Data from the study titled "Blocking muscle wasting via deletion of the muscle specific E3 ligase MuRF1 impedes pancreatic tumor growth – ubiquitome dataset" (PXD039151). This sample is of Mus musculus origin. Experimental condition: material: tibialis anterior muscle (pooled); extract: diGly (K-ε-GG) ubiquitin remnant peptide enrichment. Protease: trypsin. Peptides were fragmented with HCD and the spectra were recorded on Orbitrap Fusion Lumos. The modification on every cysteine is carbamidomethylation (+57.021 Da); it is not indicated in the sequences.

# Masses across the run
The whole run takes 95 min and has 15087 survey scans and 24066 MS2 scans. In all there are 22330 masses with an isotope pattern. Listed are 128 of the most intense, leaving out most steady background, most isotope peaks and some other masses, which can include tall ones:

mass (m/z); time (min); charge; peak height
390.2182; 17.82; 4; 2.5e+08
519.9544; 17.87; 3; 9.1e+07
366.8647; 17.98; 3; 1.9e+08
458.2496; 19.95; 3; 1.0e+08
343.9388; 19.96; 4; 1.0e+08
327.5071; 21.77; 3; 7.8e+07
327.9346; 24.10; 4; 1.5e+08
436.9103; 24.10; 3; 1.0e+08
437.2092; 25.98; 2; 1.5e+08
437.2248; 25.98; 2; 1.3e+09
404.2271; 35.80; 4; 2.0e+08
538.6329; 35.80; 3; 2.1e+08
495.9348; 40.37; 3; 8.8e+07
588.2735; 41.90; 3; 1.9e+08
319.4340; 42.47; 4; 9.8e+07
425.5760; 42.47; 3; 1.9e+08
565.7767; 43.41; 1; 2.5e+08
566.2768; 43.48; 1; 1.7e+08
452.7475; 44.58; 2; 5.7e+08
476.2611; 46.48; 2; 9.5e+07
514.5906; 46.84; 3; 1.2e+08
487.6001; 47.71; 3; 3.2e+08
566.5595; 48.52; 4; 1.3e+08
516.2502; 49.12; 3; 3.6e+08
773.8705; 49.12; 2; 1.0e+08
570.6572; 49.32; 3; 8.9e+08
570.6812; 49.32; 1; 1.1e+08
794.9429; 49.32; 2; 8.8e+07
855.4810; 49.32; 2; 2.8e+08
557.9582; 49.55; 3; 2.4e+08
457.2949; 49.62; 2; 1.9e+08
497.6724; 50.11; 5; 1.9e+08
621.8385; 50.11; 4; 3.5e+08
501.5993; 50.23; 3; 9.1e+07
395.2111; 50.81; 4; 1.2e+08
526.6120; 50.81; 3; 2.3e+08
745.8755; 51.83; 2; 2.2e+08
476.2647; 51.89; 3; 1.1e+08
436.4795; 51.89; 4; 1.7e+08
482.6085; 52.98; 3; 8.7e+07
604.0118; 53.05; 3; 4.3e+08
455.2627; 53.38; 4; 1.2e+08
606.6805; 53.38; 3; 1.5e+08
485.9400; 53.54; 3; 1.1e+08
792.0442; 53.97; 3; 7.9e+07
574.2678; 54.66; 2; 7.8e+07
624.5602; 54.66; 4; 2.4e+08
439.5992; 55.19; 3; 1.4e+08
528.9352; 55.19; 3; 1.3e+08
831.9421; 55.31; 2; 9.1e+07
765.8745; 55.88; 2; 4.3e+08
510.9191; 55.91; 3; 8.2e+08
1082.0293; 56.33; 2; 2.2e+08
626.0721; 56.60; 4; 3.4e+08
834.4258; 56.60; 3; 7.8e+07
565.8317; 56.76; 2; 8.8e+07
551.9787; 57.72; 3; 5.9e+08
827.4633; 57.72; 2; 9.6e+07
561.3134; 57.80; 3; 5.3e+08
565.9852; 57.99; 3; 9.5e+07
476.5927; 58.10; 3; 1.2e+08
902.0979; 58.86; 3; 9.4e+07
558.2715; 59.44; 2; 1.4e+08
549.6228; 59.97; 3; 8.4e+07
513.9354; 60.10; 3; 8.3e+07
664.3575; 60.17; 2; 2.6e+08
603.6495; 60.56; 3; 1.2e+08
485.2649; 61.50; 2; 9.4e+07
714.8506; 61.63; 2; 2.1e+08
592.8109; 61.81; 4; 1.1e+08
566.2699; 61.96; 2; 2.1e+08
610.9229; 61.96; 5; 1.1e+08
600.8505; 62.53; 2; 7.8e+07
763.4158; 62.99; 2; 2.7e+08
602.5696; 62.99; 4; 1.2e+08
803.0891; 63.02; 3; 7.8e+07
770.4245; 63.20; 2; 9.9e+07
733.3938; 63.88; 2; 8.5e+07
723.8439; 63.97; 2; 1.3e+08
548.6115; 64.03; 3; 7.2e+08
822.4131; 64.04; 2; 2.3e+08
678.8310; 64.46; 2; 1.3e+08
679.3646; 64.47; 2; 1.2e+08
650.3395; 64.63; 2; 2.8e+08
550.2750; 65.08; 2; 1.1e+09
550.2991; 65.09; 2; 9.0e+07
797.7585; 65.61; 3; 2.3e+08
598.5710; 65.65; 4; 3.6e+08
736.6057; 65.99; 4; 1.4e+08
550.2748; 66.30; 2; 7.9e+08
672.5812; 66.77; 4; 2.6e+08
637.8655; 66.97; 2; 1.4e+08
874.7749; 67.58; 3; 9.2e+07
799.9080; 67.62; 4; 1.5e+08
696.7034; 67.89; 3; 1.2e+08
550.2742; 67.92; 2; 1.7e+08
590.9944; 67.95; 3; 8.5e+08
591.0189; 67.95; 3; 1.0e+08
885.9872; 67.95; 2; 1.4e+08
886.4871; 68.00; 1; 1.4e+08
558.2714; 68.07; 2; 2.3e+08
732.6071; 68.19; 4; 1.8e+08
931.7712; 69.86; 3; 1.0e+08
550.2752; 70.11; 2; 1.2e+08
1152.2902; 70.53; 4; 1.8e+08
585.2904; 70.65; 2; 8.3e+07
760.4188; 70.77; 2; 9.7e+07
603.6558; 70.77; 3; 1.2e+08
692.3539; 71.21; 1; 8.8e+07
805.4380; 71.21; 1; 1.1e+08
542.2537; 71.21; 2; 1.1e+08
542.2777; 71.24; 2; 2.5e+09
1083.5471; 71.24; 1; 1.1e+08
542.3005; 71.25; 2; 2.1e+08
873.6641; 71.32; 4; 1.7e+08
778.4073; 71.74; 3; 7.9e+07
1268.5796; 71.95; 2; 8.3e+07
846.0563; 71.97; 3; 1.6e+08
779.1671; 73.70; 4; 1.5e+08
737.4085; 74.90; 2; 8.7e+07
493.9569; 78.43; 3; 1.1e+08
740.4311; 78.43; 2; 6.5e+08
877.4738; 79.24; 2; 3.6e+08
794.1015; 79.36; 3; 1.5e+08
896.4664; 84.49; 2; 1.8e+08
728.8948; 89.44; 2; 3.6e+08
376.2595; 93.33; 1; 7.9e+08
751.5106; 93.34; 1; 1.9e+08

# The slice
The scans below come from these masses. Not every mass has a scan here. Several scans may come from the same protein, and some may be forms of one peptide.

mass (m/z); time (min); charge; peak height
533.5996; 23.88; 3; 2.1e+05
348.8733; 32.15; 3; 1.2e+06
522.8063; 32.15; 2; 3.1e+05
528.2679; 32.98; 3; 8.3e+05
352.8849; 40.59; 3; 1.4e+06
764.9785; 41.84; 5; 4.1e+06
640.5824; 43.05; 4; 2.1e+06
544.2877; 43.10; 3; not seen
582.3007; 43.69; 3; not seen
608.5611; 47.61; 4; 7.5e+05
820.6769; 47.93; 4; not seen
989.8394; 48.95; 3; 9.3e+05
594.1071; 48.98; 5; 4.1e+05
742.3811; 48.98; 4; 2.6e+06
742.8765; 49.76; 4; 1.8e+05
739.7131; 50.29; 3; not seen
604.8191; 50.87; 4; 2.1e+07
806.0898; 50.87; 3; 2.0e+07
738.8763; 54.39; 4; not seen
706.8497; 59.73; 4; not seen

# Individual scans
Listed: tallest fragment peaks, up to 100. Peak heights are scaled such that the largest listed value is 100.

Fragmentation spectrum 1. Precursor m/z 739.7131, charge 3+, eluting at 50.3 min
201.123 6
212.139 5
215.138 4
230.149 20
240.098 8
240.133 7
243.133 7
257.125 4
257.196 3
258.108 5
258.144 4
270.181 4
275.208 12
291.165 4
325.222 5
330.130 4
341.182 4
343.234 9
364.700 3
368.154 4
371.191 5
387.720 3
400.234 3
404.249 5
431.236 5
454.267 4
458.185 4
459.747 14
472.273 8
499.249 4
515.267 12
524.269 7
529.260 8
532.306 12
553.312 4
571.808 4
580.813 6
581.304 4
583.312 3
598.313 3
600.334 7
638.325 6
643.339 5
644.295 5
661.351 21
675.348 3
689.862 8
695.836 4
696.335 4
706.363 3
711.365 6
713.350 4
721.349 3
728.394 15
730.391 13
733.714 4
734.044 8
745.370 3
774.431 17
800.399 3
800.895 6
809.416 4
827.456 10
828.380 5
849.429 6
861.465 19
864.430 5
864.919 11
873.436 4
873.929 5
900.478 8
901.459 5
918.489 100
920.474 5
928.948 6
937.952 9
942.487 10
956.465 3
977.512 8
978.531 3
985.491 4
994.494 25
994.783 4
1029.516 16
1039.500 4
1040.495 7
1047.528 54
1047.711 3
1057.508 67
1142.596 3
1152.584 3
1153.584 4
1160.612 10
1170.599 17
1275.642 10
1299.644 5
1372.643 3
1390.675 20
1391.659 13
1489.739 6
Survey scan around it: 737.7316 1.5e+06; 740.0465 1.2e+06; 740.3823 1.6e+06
Leading candidate: TKLEQQVDDLEGSLEQEKK (high)
Protein: Myosin-4 (Myh4, Q5SX39) (or a close relative)
Matched peaks:
201.123 → int. SL
212.139 → b2-H2O
215.138 → int. LE-CO
230.149 → b2
240.098 → int. EQ-H2O
243.133 → int. LE
257.125 → int. QQ
257.196 → y2-H2O
258.108 → int. EQ
258.144 → y4-NH3++
275.208 → y2
325.222 → b3-H2O
330.130 → int. VDD
343.234 → b3
364.700 → b6++
371.191 → int. LEQ
387.720 → y6++
404.249 → y3
431.236 → y7++
454.267 → b4-H2O
458.185 → int. QVDD
459.747 → y8++
472.273 → b4
499.249 → int. LEQQ
515.267 → y9-H2O++
524.269 → y9++
529.260 → b9++
532.306 → y4
571.808 → y10-H2O++
580.813 → y10++
583.312 → b5-NH3
600.334 → b5
638.325 → y11++
643.339 → y5-H2O
661.351 → y5
695.836 → y12++
696.335 → y12++ isotope
711.365 → b6-NH3
713.350 → b13-H2O++
728.394 → b6
733.714 → p-H2O+++
734.044 → p-NH3+++
745.370 → y13++
774.431 → y6
800.399 → y14-H2O++
800.895 → y14-NH3++
827.456 → b7
861.465 → y7
864.430 → y15-H2O++
864.919 → y15-NH3++
873.436 → y15++
900.478 → y8-H2O
901.459 → y8-NH3
918.489 → y8
928.948 → y16-H2O++
937.952 → y16++
942.487 → b8
985.491 → y17-H2O++
994.494 → y17++
1029.516 → y9-H2O
1039.500 → b9-H2O
1040.495 → b9-NH3
1047.528 → y9
1057.508 → b9
1142.596 → y10-H2O
1152.584 → b10-H2O
1153.584 → b10-NH3
1160.612 → y10
1170.599 → b10
1275.642 → y11
1299.644 → b11
1372.643 → y12-H2O
1390.675 → y12
1489.739 → y13

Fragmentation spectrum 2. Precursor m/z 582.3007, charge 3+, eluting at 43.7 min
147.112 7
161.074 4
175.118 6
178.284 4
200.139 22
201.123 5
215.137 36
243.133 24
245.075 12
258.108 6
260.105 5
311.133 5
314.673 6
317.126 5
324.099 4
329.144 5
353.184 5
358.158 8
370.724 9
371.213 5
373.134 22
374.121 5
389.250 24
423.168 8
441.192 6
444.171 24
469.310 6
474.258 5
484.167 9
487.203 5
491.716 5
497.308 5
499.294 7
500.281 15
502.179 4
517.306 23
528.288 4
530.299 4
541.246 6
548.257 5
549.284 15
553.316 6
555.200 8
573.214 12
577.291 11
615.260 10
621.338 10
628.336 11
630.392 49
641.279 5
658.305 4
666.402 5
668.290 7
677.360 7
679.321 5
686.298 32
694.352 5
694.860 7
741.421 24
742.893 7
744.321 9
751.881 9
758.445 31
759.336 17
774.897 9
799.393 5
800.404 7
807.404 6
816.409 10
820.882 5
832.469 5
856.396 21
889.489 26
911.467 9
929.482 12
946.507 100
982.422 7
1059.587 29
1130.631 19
Leading candidate: IEDEQALGMQLQK(+114.04)K (high)
Protein: Myosin-4 (Myh4, Q5SX39) (or a close relative)
Matched peaks:
147.112 → y1
215.137 → a2
243.133 → b2
245.075 → int. ED
258.108 → int. EQ
260.105 → int. MQ
311.133 → int. EQA-H2O
317.126 → int. GMQ
329.144 → int. EQA
358.158 → b3
371.213 → y5-NH3++
373.134 → int. DEQ
389.250 → y2
444.171 → int. DEQA
487.203 → b4
499.294 → y3-H2O
500.281 → y3-NH3
502.179 → int. EDEQ
517.306 → y3
530.299 → y8++
615.260 → b5
621.338 → y10-NH3++
630.392 → y4
658.305 → a6
668.290 → b6-H2O
686.298 → b6
741.421 → y5-NH3
751.881 → y12++
758.445 → y5
799.393 → b7
807.404 → y13-H2O++
816.409 → y13++
856.396 → b8
889.489 → y6
929.482 → y7-NH3
946.507 → y7
1059.587 → y8
1130.631 → y9

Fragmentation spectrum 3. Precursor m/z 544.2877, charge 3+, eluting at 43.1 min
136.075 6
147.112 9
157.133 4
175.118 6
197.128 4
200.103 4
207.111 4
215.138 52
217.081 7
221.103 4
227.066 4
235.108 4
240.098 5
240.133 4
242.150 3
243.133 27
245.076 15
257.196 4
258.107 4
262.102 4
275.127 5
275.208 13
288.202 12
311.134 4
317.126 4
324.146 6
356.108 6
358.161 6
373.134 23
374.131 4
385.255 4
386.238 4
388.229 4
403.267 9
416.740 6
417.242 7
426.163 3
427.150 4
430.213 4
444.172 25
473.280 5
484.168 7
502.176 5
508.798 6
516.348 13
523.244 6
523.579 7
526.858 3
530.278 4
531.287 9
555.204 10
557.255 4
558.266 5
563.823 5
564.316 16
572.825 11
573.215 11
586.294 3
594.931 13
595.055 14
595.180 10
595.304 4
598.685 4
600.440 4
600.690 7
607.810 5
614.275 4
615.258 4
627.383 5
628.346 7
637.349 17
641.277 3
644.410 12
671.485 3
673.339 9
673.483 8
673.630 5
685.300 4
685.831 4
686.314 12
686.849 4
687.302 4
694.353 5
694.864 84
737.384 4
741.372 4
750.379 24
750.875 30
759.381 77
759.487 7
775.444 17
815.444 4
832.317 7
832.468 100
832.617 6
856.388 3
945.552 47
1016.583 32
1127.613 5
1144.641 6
Compared with scan 2, the neutral mass is about 114.04 Da lighter. Recurring here: that scan's b2, b3, b5, b8 and y1. Shifted by that mass: that scan's y2 to 275.208, y3 to 403.267, y4 to 516.348, y5 to 644.410, y6 to 775.444.
Leading candidate: IEDEQALGMQLQKK (high)
Protein: Myosin-4 (Myh4, Q5SX39) (or a close relative)
Matched peaks:
147.112 → y1
200.103 → int. QA
215.138 → a2
217.081 → int. ED-CO
227.066 → int. ED-H2O
240.098 → int. EQ-H2O
242.150 → int. QL
243.133 → b2
245.076 → int. ED
257.196 → y2-H2O
258.107 → int. EQ
275.208 → y2
317.126 → int. GMQ
358.161 → b3
373.134 → int. DEQ
385.255 → y3-H2O
386.238 → y3-NH3
388.229 → y6++
403.267 → y3
416.740 → y7++
430.213 → int. LGMQ
444.172 → int. DEQA
473.280 → y8++
502.176 → int. EDEQ
508.798 → y9++
516.348 → y4
564.316 → y10-NH3++
572.825 → y10++
615.258 → b5
627.383 → y5-NH3
628.346 → y11-H2O++
637.349 → y11++
644.410 → y5
694.864 → y12++
750.379 → y13-H2O++
750.875 → y13-NH3++
759.381 → y13++
775.444 → y6
815.444 → y7-NH3
832.468 → y7
856.388 → b8
945.552 → y8
1016.583 → y9
1127.613 → y10-NH3
1144.641 → y10

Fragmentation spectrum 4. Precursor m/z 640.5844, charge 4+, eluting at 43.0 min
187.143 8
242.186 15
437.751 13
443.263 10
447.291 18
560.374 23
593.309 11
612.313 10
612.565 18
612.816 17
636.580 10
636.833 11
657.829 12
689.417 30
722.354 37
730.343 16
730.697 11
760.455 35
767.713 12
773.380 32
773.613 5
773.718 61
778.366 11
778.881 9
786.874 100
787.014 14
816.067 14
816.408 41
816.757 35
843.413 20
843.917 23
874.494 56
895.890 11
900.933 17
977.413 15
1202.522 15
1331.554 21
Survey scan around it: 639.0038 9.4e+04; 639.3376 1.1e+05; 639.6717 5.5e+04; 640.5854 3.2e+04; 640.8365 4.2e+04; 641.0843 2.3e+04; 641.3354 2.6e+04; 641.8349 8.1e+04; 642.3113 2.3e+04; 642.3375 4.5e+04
Leading candidate: IKELTERAEDEEEINAELTAKK (high)
Protein: Myosin-4 (Myh4, Q5SX39)
Matched peaks:
242.186 → b2
437.751 → y8++
447.291 → y4
560.374 → y5
593.309 → b10++
612.313 → y21++++
612.565 → y21++++ isotope
612.816 → y21++++ 2nd isotope
657.829 → b11++
689.417 → y6
722.354 → b12++
760.455 → y7
773.380 → y20+++
773.718 → y20+++ isotope
786.874 → b13++
843.413 → b14++
843.917 → b14++ isotope
874.494 → y8

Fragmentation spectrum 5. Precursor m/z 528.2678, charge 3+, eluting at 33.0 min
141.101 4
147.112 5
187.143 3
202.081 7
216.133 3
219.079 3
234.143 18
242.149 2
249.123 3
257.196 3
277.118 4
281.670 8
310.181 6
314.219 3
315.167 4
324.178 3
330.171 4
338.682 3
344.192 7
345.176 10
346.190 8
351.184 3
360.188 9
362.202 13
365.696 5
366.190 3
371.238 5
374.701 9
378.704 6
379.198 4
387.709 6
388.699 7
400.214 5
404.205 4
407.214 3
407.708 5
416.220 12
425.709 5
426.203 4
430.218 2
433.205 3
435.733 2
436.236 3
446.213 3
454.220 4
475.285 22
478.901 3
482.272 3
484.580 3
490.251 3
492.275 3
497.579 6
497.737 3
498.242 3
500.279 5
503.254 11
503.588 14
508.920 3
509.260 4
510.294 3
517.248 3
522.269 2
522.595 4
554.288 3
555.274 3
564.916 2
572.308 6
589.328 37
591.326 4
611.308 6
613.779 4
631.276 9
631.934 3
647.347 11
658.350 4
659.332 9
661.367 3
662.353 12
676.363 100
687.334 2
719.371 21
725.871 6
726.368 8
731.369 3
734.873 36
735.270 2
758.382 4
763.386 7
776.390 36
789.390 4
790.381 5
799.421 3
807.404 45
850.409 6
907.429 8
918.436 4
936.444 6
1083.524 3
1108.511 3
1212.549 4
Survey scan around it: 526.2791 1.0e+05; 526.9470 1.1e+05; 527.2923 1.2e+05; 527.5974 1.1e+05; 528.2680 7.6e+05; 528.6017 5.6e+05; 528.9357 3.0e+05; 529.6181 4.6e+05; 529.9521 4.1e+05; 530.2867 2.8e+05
Leading candidate: KK(+114.04)EFEMSNLQSK (medium); alternatively K(+114.04)KEFEMSNLQSK (very low)
The site of the modification is ambiguous.
Protein: Myosin-4 (Myh4, Q5SX39) (or a close relative)
Matched peaks, taking the likeliest candidate:
147.112 → y1
202.081 → int. SN
216.133 → y2-H2O
219.079 → int. MS
234.143 → y2
242.149 → int. LQ
249.123 → int. EF-CO
277.118 → int. EF
315.167 → int. SNL
324.178 → b4++
330.171 → y6-NH3++
338.682 → y6++
344.192 → y3-H2O
345.176 → y3-NH3
362.202 → y3
371.238 → b2
388.699 → b5++
404.205 → y7++
454.220 → b6++
475.285 → y4
482.272 → b3-H2O
497.737 → b7++
498.242 → b7++ isotope
500.279 → b3
522.269 → p-H2O+++
522.595 → p-NH3+++
572.308 → y5-NH3
589.328 → y5
647.347 → b4
658.350 → y6-H2O
659.332 → y6-NH3
676.363 → y6
758.382 → b5-H2O
776.390 → b5
789.390 → y7-H2O
790.381 → y7-NH3
807.404 → y7
907.429 → b6
918.436 → y8-H2O
936.444 → y8
1108.511 → b8
1212.549 → y10

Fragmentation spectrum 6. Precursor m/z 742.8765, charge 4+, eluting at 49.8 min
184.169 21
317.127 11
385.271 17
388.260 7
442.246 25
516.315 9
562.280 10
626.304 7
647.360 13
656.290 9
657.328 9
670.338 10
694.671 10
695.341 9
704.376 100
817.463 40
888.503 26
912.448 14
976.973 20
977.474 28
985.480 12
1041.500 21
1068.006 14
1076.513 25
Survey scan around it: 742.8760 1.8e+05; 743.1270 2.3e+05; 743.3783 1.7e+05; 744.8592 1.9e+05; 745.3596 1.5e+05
Leading candidate: KKEFEM(+15.99)SNLQSKIEDEQALGMQLQK (fairly high)
Protein: Myosin-4 (Myh4, Q5SX39) (or a close relative)
Matched peaks:
317.127 → int. GMQ
388.260 → y3
516.315 → y4
562.280 → b9++
626.304 → b10++
647.360 → y5
695.341 → y12++
704.376 → y6
817.463 → y7
888.503 → y8
912.448 → b15++
976.973 → b16++
977.474 → b16++ isotope
1068.006 → b18-NH3++
1076.513 → b18++

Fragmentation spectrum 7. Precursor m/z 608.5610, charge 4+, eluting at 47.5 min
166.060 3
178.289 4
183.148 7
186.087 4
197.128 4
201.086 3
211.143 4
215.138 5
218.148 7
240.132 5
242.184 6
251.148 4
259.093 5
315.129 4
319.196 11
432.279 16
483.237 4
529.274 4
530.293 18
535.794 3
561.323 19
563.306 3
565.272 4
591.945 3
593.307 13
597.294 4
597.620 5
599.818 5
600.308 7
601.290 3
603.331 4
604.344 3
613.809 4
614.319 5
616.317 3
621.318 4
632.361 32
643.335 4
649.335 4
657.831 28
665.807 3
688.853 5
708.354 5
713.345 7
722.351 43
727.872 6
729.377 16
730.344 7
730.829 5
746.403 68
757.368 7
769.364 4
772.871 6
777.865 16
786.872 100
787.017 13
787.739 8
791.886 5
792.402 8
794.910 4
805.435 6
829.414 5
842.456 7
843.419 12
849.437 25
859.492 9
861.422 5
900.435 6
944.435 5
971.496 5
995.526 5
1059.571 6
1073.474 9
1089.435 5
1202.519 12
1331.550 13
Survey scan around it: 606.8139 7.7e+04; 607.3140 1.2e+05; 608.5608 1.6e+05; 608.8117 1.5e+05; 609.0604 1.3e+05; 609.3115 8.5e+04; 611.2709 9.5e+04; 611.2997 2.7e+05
Compared with scan 4, the neutral mass is about 128.09 Da lighter. Recurring here: scan 4's b2, b10++, b11++, b12++, b13++ and b14++. Shifted by that mass: scan 4's y4 to 319.196 (y3 here), y5 to 432.279 (y4 here), y6 to 561.323 (y5 here), y7 to 632.361 (y6 here), y8 to 746.403 (y7 here).
Leading candidate: IKELTERAEDEEEINAELTAK (high)
Protein: Myosin-4 (Myh4, Q5SX39)
Matched peaks:
186.087 → int. NA
197.128 → int. LT-H2O
201.086 → int. AE
215.138 → int. LT
218.148 → y2
242.184 → b2
259.093 → int. EE
315.129 → int. NAE
319.196 → y3
432.279 → y4
535.794 → b9++
561.323 → y5
593.307 → b10++
632.361 → y6
657.831 → b11++
713.345 → b12-H2O++
722.351 → b12++
729.377 → y7-NH3
746.403 → y7
777.865 → b13-H2O++
786.872 → b13++
842.456 → y8-NH3
843.419 → b14++
859.492 → y8
900.435 → b15++
971.496 → y9-NH3

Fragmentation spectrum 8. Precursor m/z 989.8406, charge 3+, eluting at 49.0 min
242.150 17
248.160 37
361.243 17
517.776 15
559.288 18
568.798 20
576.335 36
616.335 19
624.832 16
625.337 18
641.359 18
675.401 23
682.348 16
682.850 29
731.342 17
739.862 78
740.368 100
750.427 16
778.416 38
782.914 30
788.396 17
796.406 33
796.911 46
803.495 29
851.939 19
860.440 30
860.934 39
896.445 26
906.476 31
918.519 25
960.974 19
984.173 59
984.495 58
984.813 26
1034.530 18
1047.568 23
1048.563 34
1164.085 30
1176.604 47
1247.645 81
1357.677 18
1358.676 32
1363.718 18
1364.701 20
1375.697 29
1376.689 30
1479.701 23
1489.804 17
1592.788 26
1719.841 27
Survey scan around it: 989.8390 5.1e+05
Leading candidate: KALQEAHQQTLDDLQAEEDKVNTLTK isolated at M+1 (medium); alternatively KALQEAHQQTLDDLQ(+0.98)AEEDKVNTLTK (very low)
The 1 Da shift has two readings: isotope or deamidation.
Protein: Myosin-4 (Myh4, Q5SX39) (or a close relative)
Matched peaks, taking the likeliest candidate:
242.150 → int. LQ
248.160 → y2
361.243 → y3
517.776 → b9++
559.288 → b10-H2O++
576.335 → y5
624.832 → b11++
625.337 → b11++ isotope
641.359 → b6
675.401 → y6
682.348 → b12++
682.850 → b12++ isotope
731.342 → b13-NH3++
739.862 → b13++
740.368 → b13++ isotope
750.427 → a7
778.416 → b7
796.406 → b14++
796.911 → b14++ isotope
803.495 → y7
860.440 → b15++
860.934 → b15++ isotope
906.476 → b8
918.519 → y8
1034.530 → b9
1047.568 → y9
1048.563 → y9 isotope
1176.604 → y10
1247.645 → y11
1357.677 → y12-H2O
1358.676 → y12-NH3
1375.697 → y12
1376.689 → y12 isotope
1719.841 → b15

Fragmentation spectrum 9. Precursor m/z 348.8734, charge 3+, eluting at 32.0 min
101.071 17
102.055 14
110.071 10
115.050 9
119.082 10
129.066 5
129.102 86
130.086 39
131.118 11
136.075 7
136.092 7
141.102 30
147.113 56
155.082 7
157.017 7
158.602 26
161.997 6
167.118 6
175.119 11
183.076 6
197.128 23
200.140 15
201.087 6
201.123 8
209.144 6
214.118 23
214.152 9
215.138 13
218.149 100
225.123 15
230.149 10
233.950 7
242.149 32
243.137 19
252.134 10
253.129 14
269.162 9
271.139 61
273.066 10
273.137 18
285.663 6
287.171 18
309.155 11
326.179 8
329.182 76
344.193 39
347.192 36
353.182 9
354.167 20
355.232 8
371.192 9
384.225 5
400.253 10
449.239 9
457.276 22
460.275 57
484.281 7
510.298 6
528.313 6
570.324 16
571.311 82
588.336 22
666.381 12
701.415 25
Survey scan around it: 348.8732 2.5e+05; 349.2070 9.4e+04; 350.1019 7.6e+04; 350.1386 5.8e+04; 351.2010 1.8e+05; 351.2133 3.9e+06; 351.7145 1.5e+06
Leading candidate: TK(+114.04)IQLEAK (high)
Protein: Myosin-4 (Myh4, Q5SX39) (or a close relative)
Matched peaks:
101.071 → imm(Q)
102.055 → imm(E)
129.102 → y1-H2O
130.086 → y1-NH3
147.113 → y1
183.076 → int. EA-H2O
200.140 → y2-H2O
201.087 → int. EA
201.123 → y2-NH3
218.149 → y2
242.149 → int. IQ
285.663 → y5-H2O++
326.179 → b2-H2O
329.182 → y3-H2O
344.193 → b2
347.192 → y3
353.182 → int. QLE-H2O
355.232 → int. IQL
371.192 → int. QLE
457.276 → b3
460.275 → y4
570.324 → y5-H2O
571.311 → y5-NH3
588.336 → y5
701.415 → y6

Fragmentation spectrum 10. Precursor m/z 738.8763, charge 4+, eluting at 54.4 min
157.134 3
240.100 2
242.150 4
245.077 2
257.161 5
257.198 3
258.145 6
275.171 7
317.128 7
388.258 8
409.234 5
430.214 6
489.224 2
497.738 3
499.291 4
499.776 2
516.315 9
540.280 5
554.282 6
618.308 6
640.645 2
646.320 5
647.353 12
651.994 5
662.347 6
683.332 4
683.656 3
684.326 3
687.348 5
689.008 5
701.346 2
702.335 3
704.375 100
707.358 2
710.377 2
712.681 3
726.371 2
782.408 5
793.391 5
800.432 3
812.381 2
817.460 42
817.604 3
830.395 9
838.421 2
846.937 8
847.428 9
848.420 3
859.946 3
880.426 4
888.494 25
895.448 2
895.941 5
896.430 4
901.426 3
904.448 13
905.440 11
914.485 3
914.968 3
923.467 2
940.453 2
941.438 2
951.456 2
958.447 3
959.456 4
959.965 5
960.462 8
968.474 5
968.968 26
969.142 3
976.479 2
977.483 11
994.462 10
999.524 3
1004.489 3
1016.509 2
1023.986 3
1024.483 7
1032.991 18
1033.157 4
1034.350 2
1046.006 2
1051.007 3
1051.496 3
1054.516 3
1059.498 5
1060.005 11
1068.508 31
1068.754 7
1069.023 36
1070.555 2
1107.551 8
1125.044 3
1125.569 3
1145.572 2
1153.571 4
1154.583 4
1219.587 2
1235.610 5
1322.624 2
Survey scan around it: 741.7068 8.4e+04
Against scan 6, this peptide measures about 16.00 Da lighter. Shared peaks include scan 6's y3, y4, y5, y6, y7 and y8. Shifted by that mass, divided by the ion's charge: that scan's b9++ to 554.282, b10++ to 618.308, b15++ to 904.448, b16++ to 968.968, b18++ to 1068.508.
Leading candidate: KKEFEMSNLQSKIEDEQALGMQLQK (high)
Protein: Myosin-4 (Myh4, Q5SX39) (or a close relative)
Matched peaks:
242.150 → int. LQ
245.077 → int. ED
257.161 → y2-H2O
257.198 → b2
258.145 → y2-NH3
275.171 → y2
317.128 → int. GMQ
388.258 → y3
409.234 → y7++
430.214 → int. LGMQ
489.224 → b8-NH3++
497.738 → b8++
499.291 → y4-NH3
516.315 → y4
554.282 → b9++
618.308 → b10++
646.320 → b16+++
647.353 → y5
662.347 → b5
687.348 → y6-NH3
689.008 → b17+++
704.375 → y6
712.681 → b18+++
782.408 → b13++
793.391 → b6
800.432 → y7-NH3
817.460 → y7
838.421 → b14-NH3++
846.937 → b14++
880.426 → b7
888.494 → y8
895.448 → b15-H2O++
895.941 → b15-NH3++
904.448 → b15++
914.968 → y16-NH3++
923.467 → y16++
959.965 → b16-H2O++
960.462 → b16-NH3++
968.968 → b16++
994.462 → b8
999.524 → y9-NH3
1023.986 → b17-H2O++
1024.483 → b17-NH3++
1032.991 → b17++
1059.498 → b18-H2O++
1060.005 → b18-NH3++
1068.508 → b18++
1107.551 → b9
1125.044 → b19++
1153.571 → b20++
1235.610 → b10
1322.624 → b11

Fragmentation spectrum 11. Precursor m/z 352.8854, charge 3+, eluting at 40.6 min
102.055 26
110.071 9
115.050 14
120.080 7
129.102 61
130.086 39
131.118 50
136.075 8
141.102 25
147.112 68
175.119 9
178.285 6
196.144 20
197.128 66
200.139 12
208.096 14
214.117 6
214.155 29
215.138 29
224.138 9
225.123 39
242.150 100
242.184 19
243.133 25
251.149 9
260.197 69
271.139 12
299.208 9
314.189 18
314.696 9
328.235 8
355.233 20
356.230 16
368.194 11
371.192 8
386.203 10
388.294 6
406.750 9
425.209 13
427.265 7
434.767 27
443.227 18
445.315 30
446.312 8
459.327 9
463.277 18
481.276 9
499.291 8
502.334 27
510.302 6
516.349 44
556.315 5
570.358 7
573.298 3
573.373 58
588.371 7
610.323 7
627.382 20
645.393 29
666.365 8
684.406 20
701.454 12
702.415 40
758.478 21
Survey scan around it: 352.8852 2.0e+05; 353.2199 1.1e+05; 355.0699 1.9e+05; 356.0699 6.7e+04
Leading candidate: IQLEAK(+114.04)IK (high)
Protein: Myosin-4 (Myh4, Q5SX39) (or a close relative)
Matched peaks:
102.055 → imm(E)
129.102 → y1-H2O
130.086 → y1-NH3
147.112 → y1
214.155 → a2
224.138 → b2-H2O
225.123 → b2-NH3
242.150 → b2
242.184 → y2-H2O
260.197 → y2
355.233 → b3
371.192 → int. QLE
427.265 → int. AK(+114.04)I
443.227 → int. EAK(+114.04)
463.277 → y7-H2O++
502.334 → y3
573.373 → y4
684.406 → y5-H2O
702.415 → y5

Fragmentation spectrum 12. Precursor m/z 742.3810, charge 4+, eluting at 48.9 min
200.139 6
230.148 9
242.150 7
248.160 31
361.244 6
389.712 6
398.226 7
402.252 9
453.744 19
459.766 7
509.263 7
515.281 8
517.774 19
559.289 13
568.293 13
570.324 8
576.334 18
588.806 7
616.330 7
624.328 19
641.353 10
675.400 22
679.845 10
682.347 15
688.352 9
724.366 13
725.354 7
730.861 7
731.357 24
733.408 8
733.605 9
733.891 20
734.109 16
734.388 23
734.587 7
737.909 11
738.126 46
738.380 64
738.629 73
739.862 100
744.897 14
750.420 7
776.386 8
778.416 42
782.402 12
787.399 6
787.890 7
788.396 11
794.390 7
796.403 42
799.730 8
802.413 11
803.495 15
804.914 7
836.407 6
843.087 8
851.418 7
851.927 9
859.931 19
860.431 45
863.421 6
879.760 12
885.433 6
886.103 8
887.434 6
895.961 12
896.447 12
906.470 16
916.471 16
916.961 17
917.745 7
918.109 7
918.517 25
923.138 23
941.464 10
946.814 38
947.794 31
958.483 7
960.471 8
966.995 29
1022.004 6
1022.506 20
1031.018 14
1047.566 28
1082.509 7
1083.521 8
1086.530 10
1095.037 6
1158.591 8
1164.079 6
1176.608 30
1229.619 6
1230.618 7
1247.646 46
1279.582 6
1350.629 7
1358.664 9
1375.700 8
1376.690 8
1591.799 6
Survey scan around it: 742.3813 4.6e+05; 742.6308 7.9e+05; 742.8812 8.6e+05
Leading candidate: KALQEAHQQTLDDLQAEEDKVNTLTK (high)
Protein: Myosin-4 (Myh4, Q5SX39) (or a close relative)
Matched peaks:
200.139 → b2
230.148 → y2-H2O
242.150 → int. LQ
248.160 → y2
361.244 → y3
389.712 → b7++
402.252 → y7++
453.744 → b8++
459.766 → y8++
509.263 → b9-NH3++
515.281 → y9-H2O++
517.774 → b9++
559.289 → b10-H2O++
568.293 → b10++
570.324 → b5
576.334 → y5
588.806 → y10++
616.330 → b11-NH3++
624.328 → y11++
641.353 → b6
675.400 → y6
679.845 → y12-NH3++
682.347 → b12++
688.352 → y12++
730.861 → b13-H2O++
731.357 → b13-NH3++
738.126 → p-NH3++++
738.380 → p-NH3++++ isotope
738.629 → p-NH3++++ 2nd isotope
739.862 → b13++
744.897 → y13++
750.420 → a7
778.416 → b7
787.399 → b14-H2O++
787.890 → b14-NH3++
788.396 → b14-NH3++ isotope
796.403 → b14++
799.730 → y21+++
802.413 → y14++
803.495 → y7
851.418 → b15-H2O++
851.927 → b15-NH3++
859.931 → y15++
860.431 → b15++
885.433 → y23+++
887.434 → b16-NH3++
895.961 → b16++
906.470 → b8
916.471 → y16++
918.517 → y8
923.138 → y24+++
946.814 → y25+++
958.483 → y17-NH3++
960.471 → b17++
966.995 → y17++
1022.004 → y18-H2O++
1022.506 → y18-NH3++
1031.018 → y18++
1047.566 → y9
1082.509 → b19++
1086.530 → y19-NH3++
1095.037 → y19++
1158.591 → y10-H2O
1176.608 → y10
1229.619 → y11-H2O
1230.618 → y11-NH3
1247.646 → y11
1358.664 → y12-NH3
1375.700 → y12
1591.799 → b14

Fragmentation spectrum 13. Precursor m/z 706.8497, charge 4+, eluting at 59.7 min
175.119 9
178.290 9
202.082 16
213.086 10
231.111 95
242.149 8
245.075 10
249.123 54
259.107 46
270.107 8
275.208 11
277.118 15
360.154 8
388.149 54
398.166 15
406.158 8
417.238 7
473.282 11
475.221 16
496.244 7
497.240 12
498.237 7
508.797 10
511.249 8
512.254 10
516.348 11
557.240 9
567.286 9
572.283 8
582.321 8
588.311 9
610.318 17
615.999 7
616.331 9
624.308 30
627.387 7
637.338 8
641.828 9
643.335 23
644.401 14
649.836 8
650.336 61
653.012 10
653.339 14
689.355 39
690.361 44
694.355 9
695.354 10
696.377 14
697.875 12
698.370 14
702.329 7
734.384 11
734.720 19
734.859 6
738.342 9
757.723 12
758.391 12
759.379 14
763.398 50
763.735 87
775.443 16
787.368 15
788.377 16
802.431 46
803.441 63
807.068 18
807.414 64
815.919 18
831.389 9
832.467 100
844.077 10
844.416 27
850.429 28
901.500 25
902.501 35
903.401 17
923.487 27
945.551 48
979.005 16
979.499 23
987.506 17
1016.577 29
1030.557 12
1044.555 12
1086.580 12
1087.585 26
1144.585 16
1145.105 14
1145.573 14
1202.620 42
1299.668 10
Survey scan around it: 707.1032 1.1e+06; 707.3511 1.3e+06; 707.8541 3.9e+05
Relative to scan 3, this peptide measures about 1193.53 Da heavier. Recurring here: that scan's y6, y7, y8, y8++, y9, y9++, y11++ and y13++.
Leading candidate: EFEMSNLQSKIEDEQALGMQLQKK (high)
Protein: Myosin-4 (Myh4, Q5SX39) (or a close relative)
Matched peaks:
242.149 → int. ALG
249.123 → a2
259.107 → b2-H2O
275.208 → y2
277.118 → b2
388.149 → b3-H2O
406.158 → b3
473.282 → y8++
508.797 → y9++
516.348 → y4
615.999 → y16+++
616.331 → y16+++ isotope
627.387 → y5-NH3
637.338 → y11++
644.401 → y5
696.377 → y18+++
734.384 → y19+++
734.720 → y19+++ isotope
759.379 → y13++
763.398 → y20+++
763.735 → y20+++ isotope
775.443 → y6
807.068 → y21+++
807.414 → y14-NH3++
815.919 → y14++
832.467 → y7
923.487 → y16++
945.551 → y8
979.005 → y17-NH3++
979.499 → y17-NH3++ isotope
987.506 → y17++
1016.577 → y9
1144.585 → y20++

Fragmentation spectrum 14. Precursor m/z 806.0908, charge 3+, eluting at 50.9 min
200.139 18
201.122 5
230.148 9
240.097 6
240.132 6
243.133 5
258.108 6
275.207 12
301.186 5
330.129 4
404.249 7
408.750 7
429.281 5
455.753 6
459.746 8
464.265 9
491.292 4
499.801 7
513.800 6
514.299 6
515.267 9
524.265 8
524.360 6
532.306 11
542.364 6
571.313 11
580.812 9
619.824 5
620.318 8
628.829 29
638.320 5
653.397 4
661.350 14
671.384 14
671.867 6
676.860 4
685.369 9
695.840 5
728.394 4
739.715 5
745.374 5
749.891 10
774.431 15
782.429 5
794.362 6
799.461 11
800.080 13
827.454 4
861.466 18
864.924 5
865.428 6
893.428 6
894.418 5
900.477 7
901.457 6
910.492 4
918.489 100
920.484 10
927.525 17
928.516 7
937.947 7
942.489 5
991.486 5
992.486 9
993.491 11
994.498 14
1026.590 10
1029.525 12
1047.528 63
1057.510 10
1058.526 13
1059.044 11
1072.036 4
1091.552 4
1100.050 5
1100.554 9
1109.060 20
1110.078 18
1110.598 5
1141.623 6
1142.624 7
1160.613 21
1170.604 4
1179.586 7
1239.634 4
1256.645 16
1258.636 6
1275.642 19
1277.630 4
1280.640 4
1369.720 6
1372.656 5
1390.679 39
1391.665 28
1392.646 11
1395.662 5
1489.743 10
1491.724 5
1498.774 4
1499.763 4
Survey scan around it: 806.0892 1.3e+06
Compared with scan 1, the neutral mass is about 199.13 Da heavier. Recurring here: that scan's y11, y11++, y12, y12++, y13, y13++, y16++ and y17++. Shifted by that mass, divided by the ion's charge: that scan's b2 to 429.281 (b4 here), b3 to 542.364 (b5 here), b5 to 799.461 (b7 here), b6 to 927.525 (b8 here), b6++ to 464.265 (b8++ here).
Leading candidate: AKTKLEQQVDDLEGSLEQEKK (high)
Protein: Myosin-4 (Myh4, Q5SX39) (or a close relative)
Matched peaks:
200.139 → b2
201.122 → int. SL
230.148 → int. KT
240.097 → int. EQ-H2O
243.133 → int. LE
258.108 → int. EQ
275.207 → y2
301.186 → b3
330.129 → int. VDD
404.249 → y3
429.281 → b4
455.753 → b8-NH3++
459.746 → y8++
464.265 → b8++
513.800 → b9++
514.299 → y4-H2O
515.267 → y9-H2O++
524.265 → y9++
524.360 → b5-H2O
532.306 → y4
542.364 → b5
571.313 → b10++
580.812 → y10++
619.824 → b11-H2O++
620.318 → b11-NH3++
628.829 → b11++
638.320 → y11++
653.397 → b6-H2O
661.350 → y5
676.860 → b12-NH3++
685.369 → b12++
695.840 → y12++
739.715 → y19+++
745.374 → y13++
749.891 → b13++
774.431 → y6
782.429 → b7-NH3
799.461 → b7
800.080 → p-H2O+++
861.466 → y7
864.924 → y15-NH3++
865.428 → y15-NH3++ isotope
900.477 → y8-H2O
901.457 → y8-NH3
910.492 → b8-NH3
918.489 → y8
927.525 → b8
937.947 → y16++
994.498 → y17++
1026.590 → b9
1029.525 → y9-H2O
1047.528 → y9
1058.526 → y18++
1100.050 → y19-H2O++
1100.554 → y19-NH3++
1109.060 → y19++
1141.623 → b10
1142.624 → b10 isotope
1160.613 → y10
1239.634 → b11-NH3
1256.645 → b11
1275.642 → y11
1369.720 → b12
1372.656 → y12-H2O
1390.679 → y12
1489.743 → y13
1498.774 → b13

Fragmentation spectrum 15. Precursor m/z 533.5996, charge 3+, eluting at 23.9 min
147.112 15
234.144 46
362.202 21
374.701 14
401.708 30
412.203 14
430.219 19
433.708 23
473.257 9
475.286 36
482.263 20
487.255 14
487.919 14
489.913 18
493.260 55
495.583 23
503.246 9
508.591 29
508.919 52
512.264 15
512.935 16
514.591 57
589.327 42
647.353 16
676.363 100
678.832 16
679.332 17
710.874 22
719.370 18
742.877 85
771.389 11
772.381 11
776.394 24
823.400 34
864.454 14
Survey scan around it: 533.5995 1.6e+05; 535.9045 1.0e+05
Leading candidate: K(+114.04)KEFEM(+15.99)SNLQSK (low); alternatively KK(+114.04)EFEM(+15.99)SNLQSK (low)
The site of the modification is ambiguous.
Protein: Myosin-4 (Myh4, Q5SX39) (or a close relative)
Matched peaks, taking the likeliest candidate:
147.112 → y1
234.144 → y2
362.202 → y3
412.203 → y7++
475.286 → y4
512.264 → p-CH4SO+++
589.327 → y5
647.353 → b4
676.363 → y6
678.832 → y11++
679.332 → y11++ isotope
776.394 → b5
823.400 → y7

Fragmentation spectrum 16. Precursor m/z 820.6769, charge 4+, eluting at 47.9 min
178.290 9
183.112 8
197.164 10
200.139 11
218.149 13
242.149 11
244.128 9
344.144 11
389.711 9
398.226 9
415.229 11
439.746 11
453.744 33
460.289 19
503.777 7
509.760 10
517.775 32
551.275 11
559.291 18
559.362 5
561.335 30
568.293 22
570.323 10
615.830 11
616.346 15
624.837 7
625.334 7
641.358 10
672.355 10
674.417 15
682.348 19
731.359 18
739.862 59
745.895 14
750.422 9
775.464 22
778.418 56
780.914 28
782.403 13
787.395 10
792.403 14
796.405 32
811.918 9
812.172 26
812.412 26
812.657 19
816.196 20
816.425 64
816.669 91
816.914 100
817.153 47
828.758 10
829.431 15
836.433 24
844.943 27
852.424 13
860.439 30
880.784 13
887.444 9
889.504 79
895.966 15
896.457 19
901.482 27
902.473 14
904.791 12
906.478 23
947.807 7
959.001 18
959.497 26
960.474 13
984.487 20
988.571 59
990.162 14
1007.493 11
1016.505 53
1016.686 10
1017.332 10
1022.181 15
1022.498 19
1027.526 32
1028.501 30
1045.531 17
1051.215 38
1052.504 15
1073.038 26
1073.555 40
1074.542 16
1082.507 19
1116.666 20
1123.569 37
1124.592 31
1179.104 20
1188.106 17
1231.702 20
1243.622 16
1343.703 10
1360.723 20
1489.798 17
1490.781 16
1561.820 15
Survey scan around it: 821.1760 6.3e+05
Compared with scan 12, the neutral mass is about 313.18 Da heavier. The peaks in common include scan 12's b10++, b12++, b13++, b14++, b15++, b16++, b17++ and b19++. Shifted by that mass: that scan's y2 to 561.335 (y4 here), y3 to 674.417 (y5 here), y5 to 889.504 (y7 here), y6 to 988.571 (y8 here), y7 to 1116.666 (y9 here).
Leading candidate: KALQEAHQQTLDDLQAEEDKVNTLTK(+114.04)AK (fairly high)
Protein: Myosin-4 (Myh4, Q5SX39) (or a close relative)
Matched peaks:
183.112 → b2-NH3
200.139 → b2
218.149 → y2
242.149 → int. LQ
244.128 → int. DK
344.144 → int. LDD
389.711 → b7++
415.229 → int. TK(+114.04)A
453.744 → b8++
460.289 → y3
517.775 → b9++
559.291 → b10-H2O++
561.335 → y4
568.293 → b10++
570.323 → b5
615.830 → b11-H2O++
616.346 → y10++
624.837 → b11++
625.334 → b11++ isotope
641.358 → b6
672.355 → y11-NH3++
674.417 → y5
682.348 → b12++
731.359 → b13-NH3++
739.862 → b13++
750.422 → a7
775.464 → y6
778.418 → b7
780.914 → y13++
787.395 → b14-H2O++
796.405 → b14++
816.425 → p-NH3++++
816.669 → p-NH3++++ isotope
816.914 → p-NH3++++ 2nd isotope
836.433 → y14-NH3++
844.943 → y14++
860.439 → b15++
887.444 → b16-NH3++
889.504 → y7
895.966 → b16++
901.482 → y15++
906.478 → b8
959.001 → y16++
959.497 → y16++ isotope
960.474 → b17++
988.571 → y8
1007.493 → y17-H2O++
1016.505 → y17++
1027.526 → y26+++
1051.215 → y27+++
1073.038 → y18++
1082.507 → b19++
1116.666 → y9
1123.569 → y19++
1179.104 → y20-NH3++
1231.702 → y10
1343.703 → y11-NH3
1360.723 → y11
1489.798 → y12

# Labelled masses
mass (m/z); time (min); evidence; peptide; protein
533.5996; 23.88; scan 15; K(+114.04)KEFEM(+15.99)SNLQSK (site uncertain); Myh4 (or a close relative)
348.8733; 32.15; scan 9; TK(+114.04)IQLEAK; Myh4 (or a close relative)
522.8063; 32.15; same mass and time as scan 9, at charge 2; TK(+114.04)IQLEAK; Myh4 (or a close relative)
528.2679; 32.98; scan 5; KK(+114.04)EFEMSNLQSK (site uncertain); Myh4 (or a close relative)
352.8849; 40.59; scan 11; IQLEAK(+114.04)IK; Myh4 (or a close relative)
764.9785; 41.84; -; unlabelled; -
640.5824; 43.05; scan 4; IKELTERAEDEEEINAELTAKK; Myh4
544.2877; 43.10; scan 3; IEDEQALGMQLQKK; Myh4 (or a close relative)
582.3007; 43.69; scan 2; IEDEQALGMQLQK(+114.04)K; Myh4 (or a close relative)
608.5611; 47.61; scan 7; IKELTERAEDEEEINAELTAK; Myh4
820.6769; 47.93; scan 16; KALQEAHQQTLDDLQAEEDKVNTLTK(+114.04)AK; Myh4 (or a close relative)
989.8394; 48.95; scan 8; KALQEAHQQTLDDLQAEEDKVNTLTK isolated at M+1 (uncertain); Myh4 (or a close relative)
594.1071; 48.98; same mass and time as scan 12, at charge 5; KALQEAHQQTLDDLQAEEDKVNTLTK; Myh4 (or a close relative)
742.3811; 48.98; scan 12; KALQEAHQQTLDDLQAEEDKVNTLTK; Myh4 (or a close relative)
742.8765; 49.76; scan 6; KKEFEM(+15.99)SNLQSKIEDEQALGMQLQK; Myh4 (or a close relative)
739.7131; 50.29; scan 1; TKLEQQVDDLEGSLEQEKK; Myh4 (or a close relative)
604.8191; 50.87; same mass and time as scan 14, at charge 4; AKTKLEQQVDDLEGSLEQEKK; Myh4 (or a close relative)
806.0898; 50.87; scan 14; AKTKLEQQVDDLEGSLEQEKK; Myh4 (or a close relative)
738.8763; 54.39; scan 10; KKEFEMSNLQSKIEDEQALGMQLQK; Myh4 (or a close relative)
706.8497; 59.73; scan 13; EFEMSNLQSKIEDEQALGMQLQKK; Myh4 (or a close relative)

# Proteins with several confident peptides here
- Scans 1, 2, 3, 4, 5, 6, 7, 8, 9, 10, 11, 12, 13, 14, 15 and 16: 12 peptides of Myosin-4 (Myh4, Q5SX39). These scans cover residues 915-944, 1001-1047 and 1086-1111 of its 1939 residues. 10 of the peptides could also come from a close relative.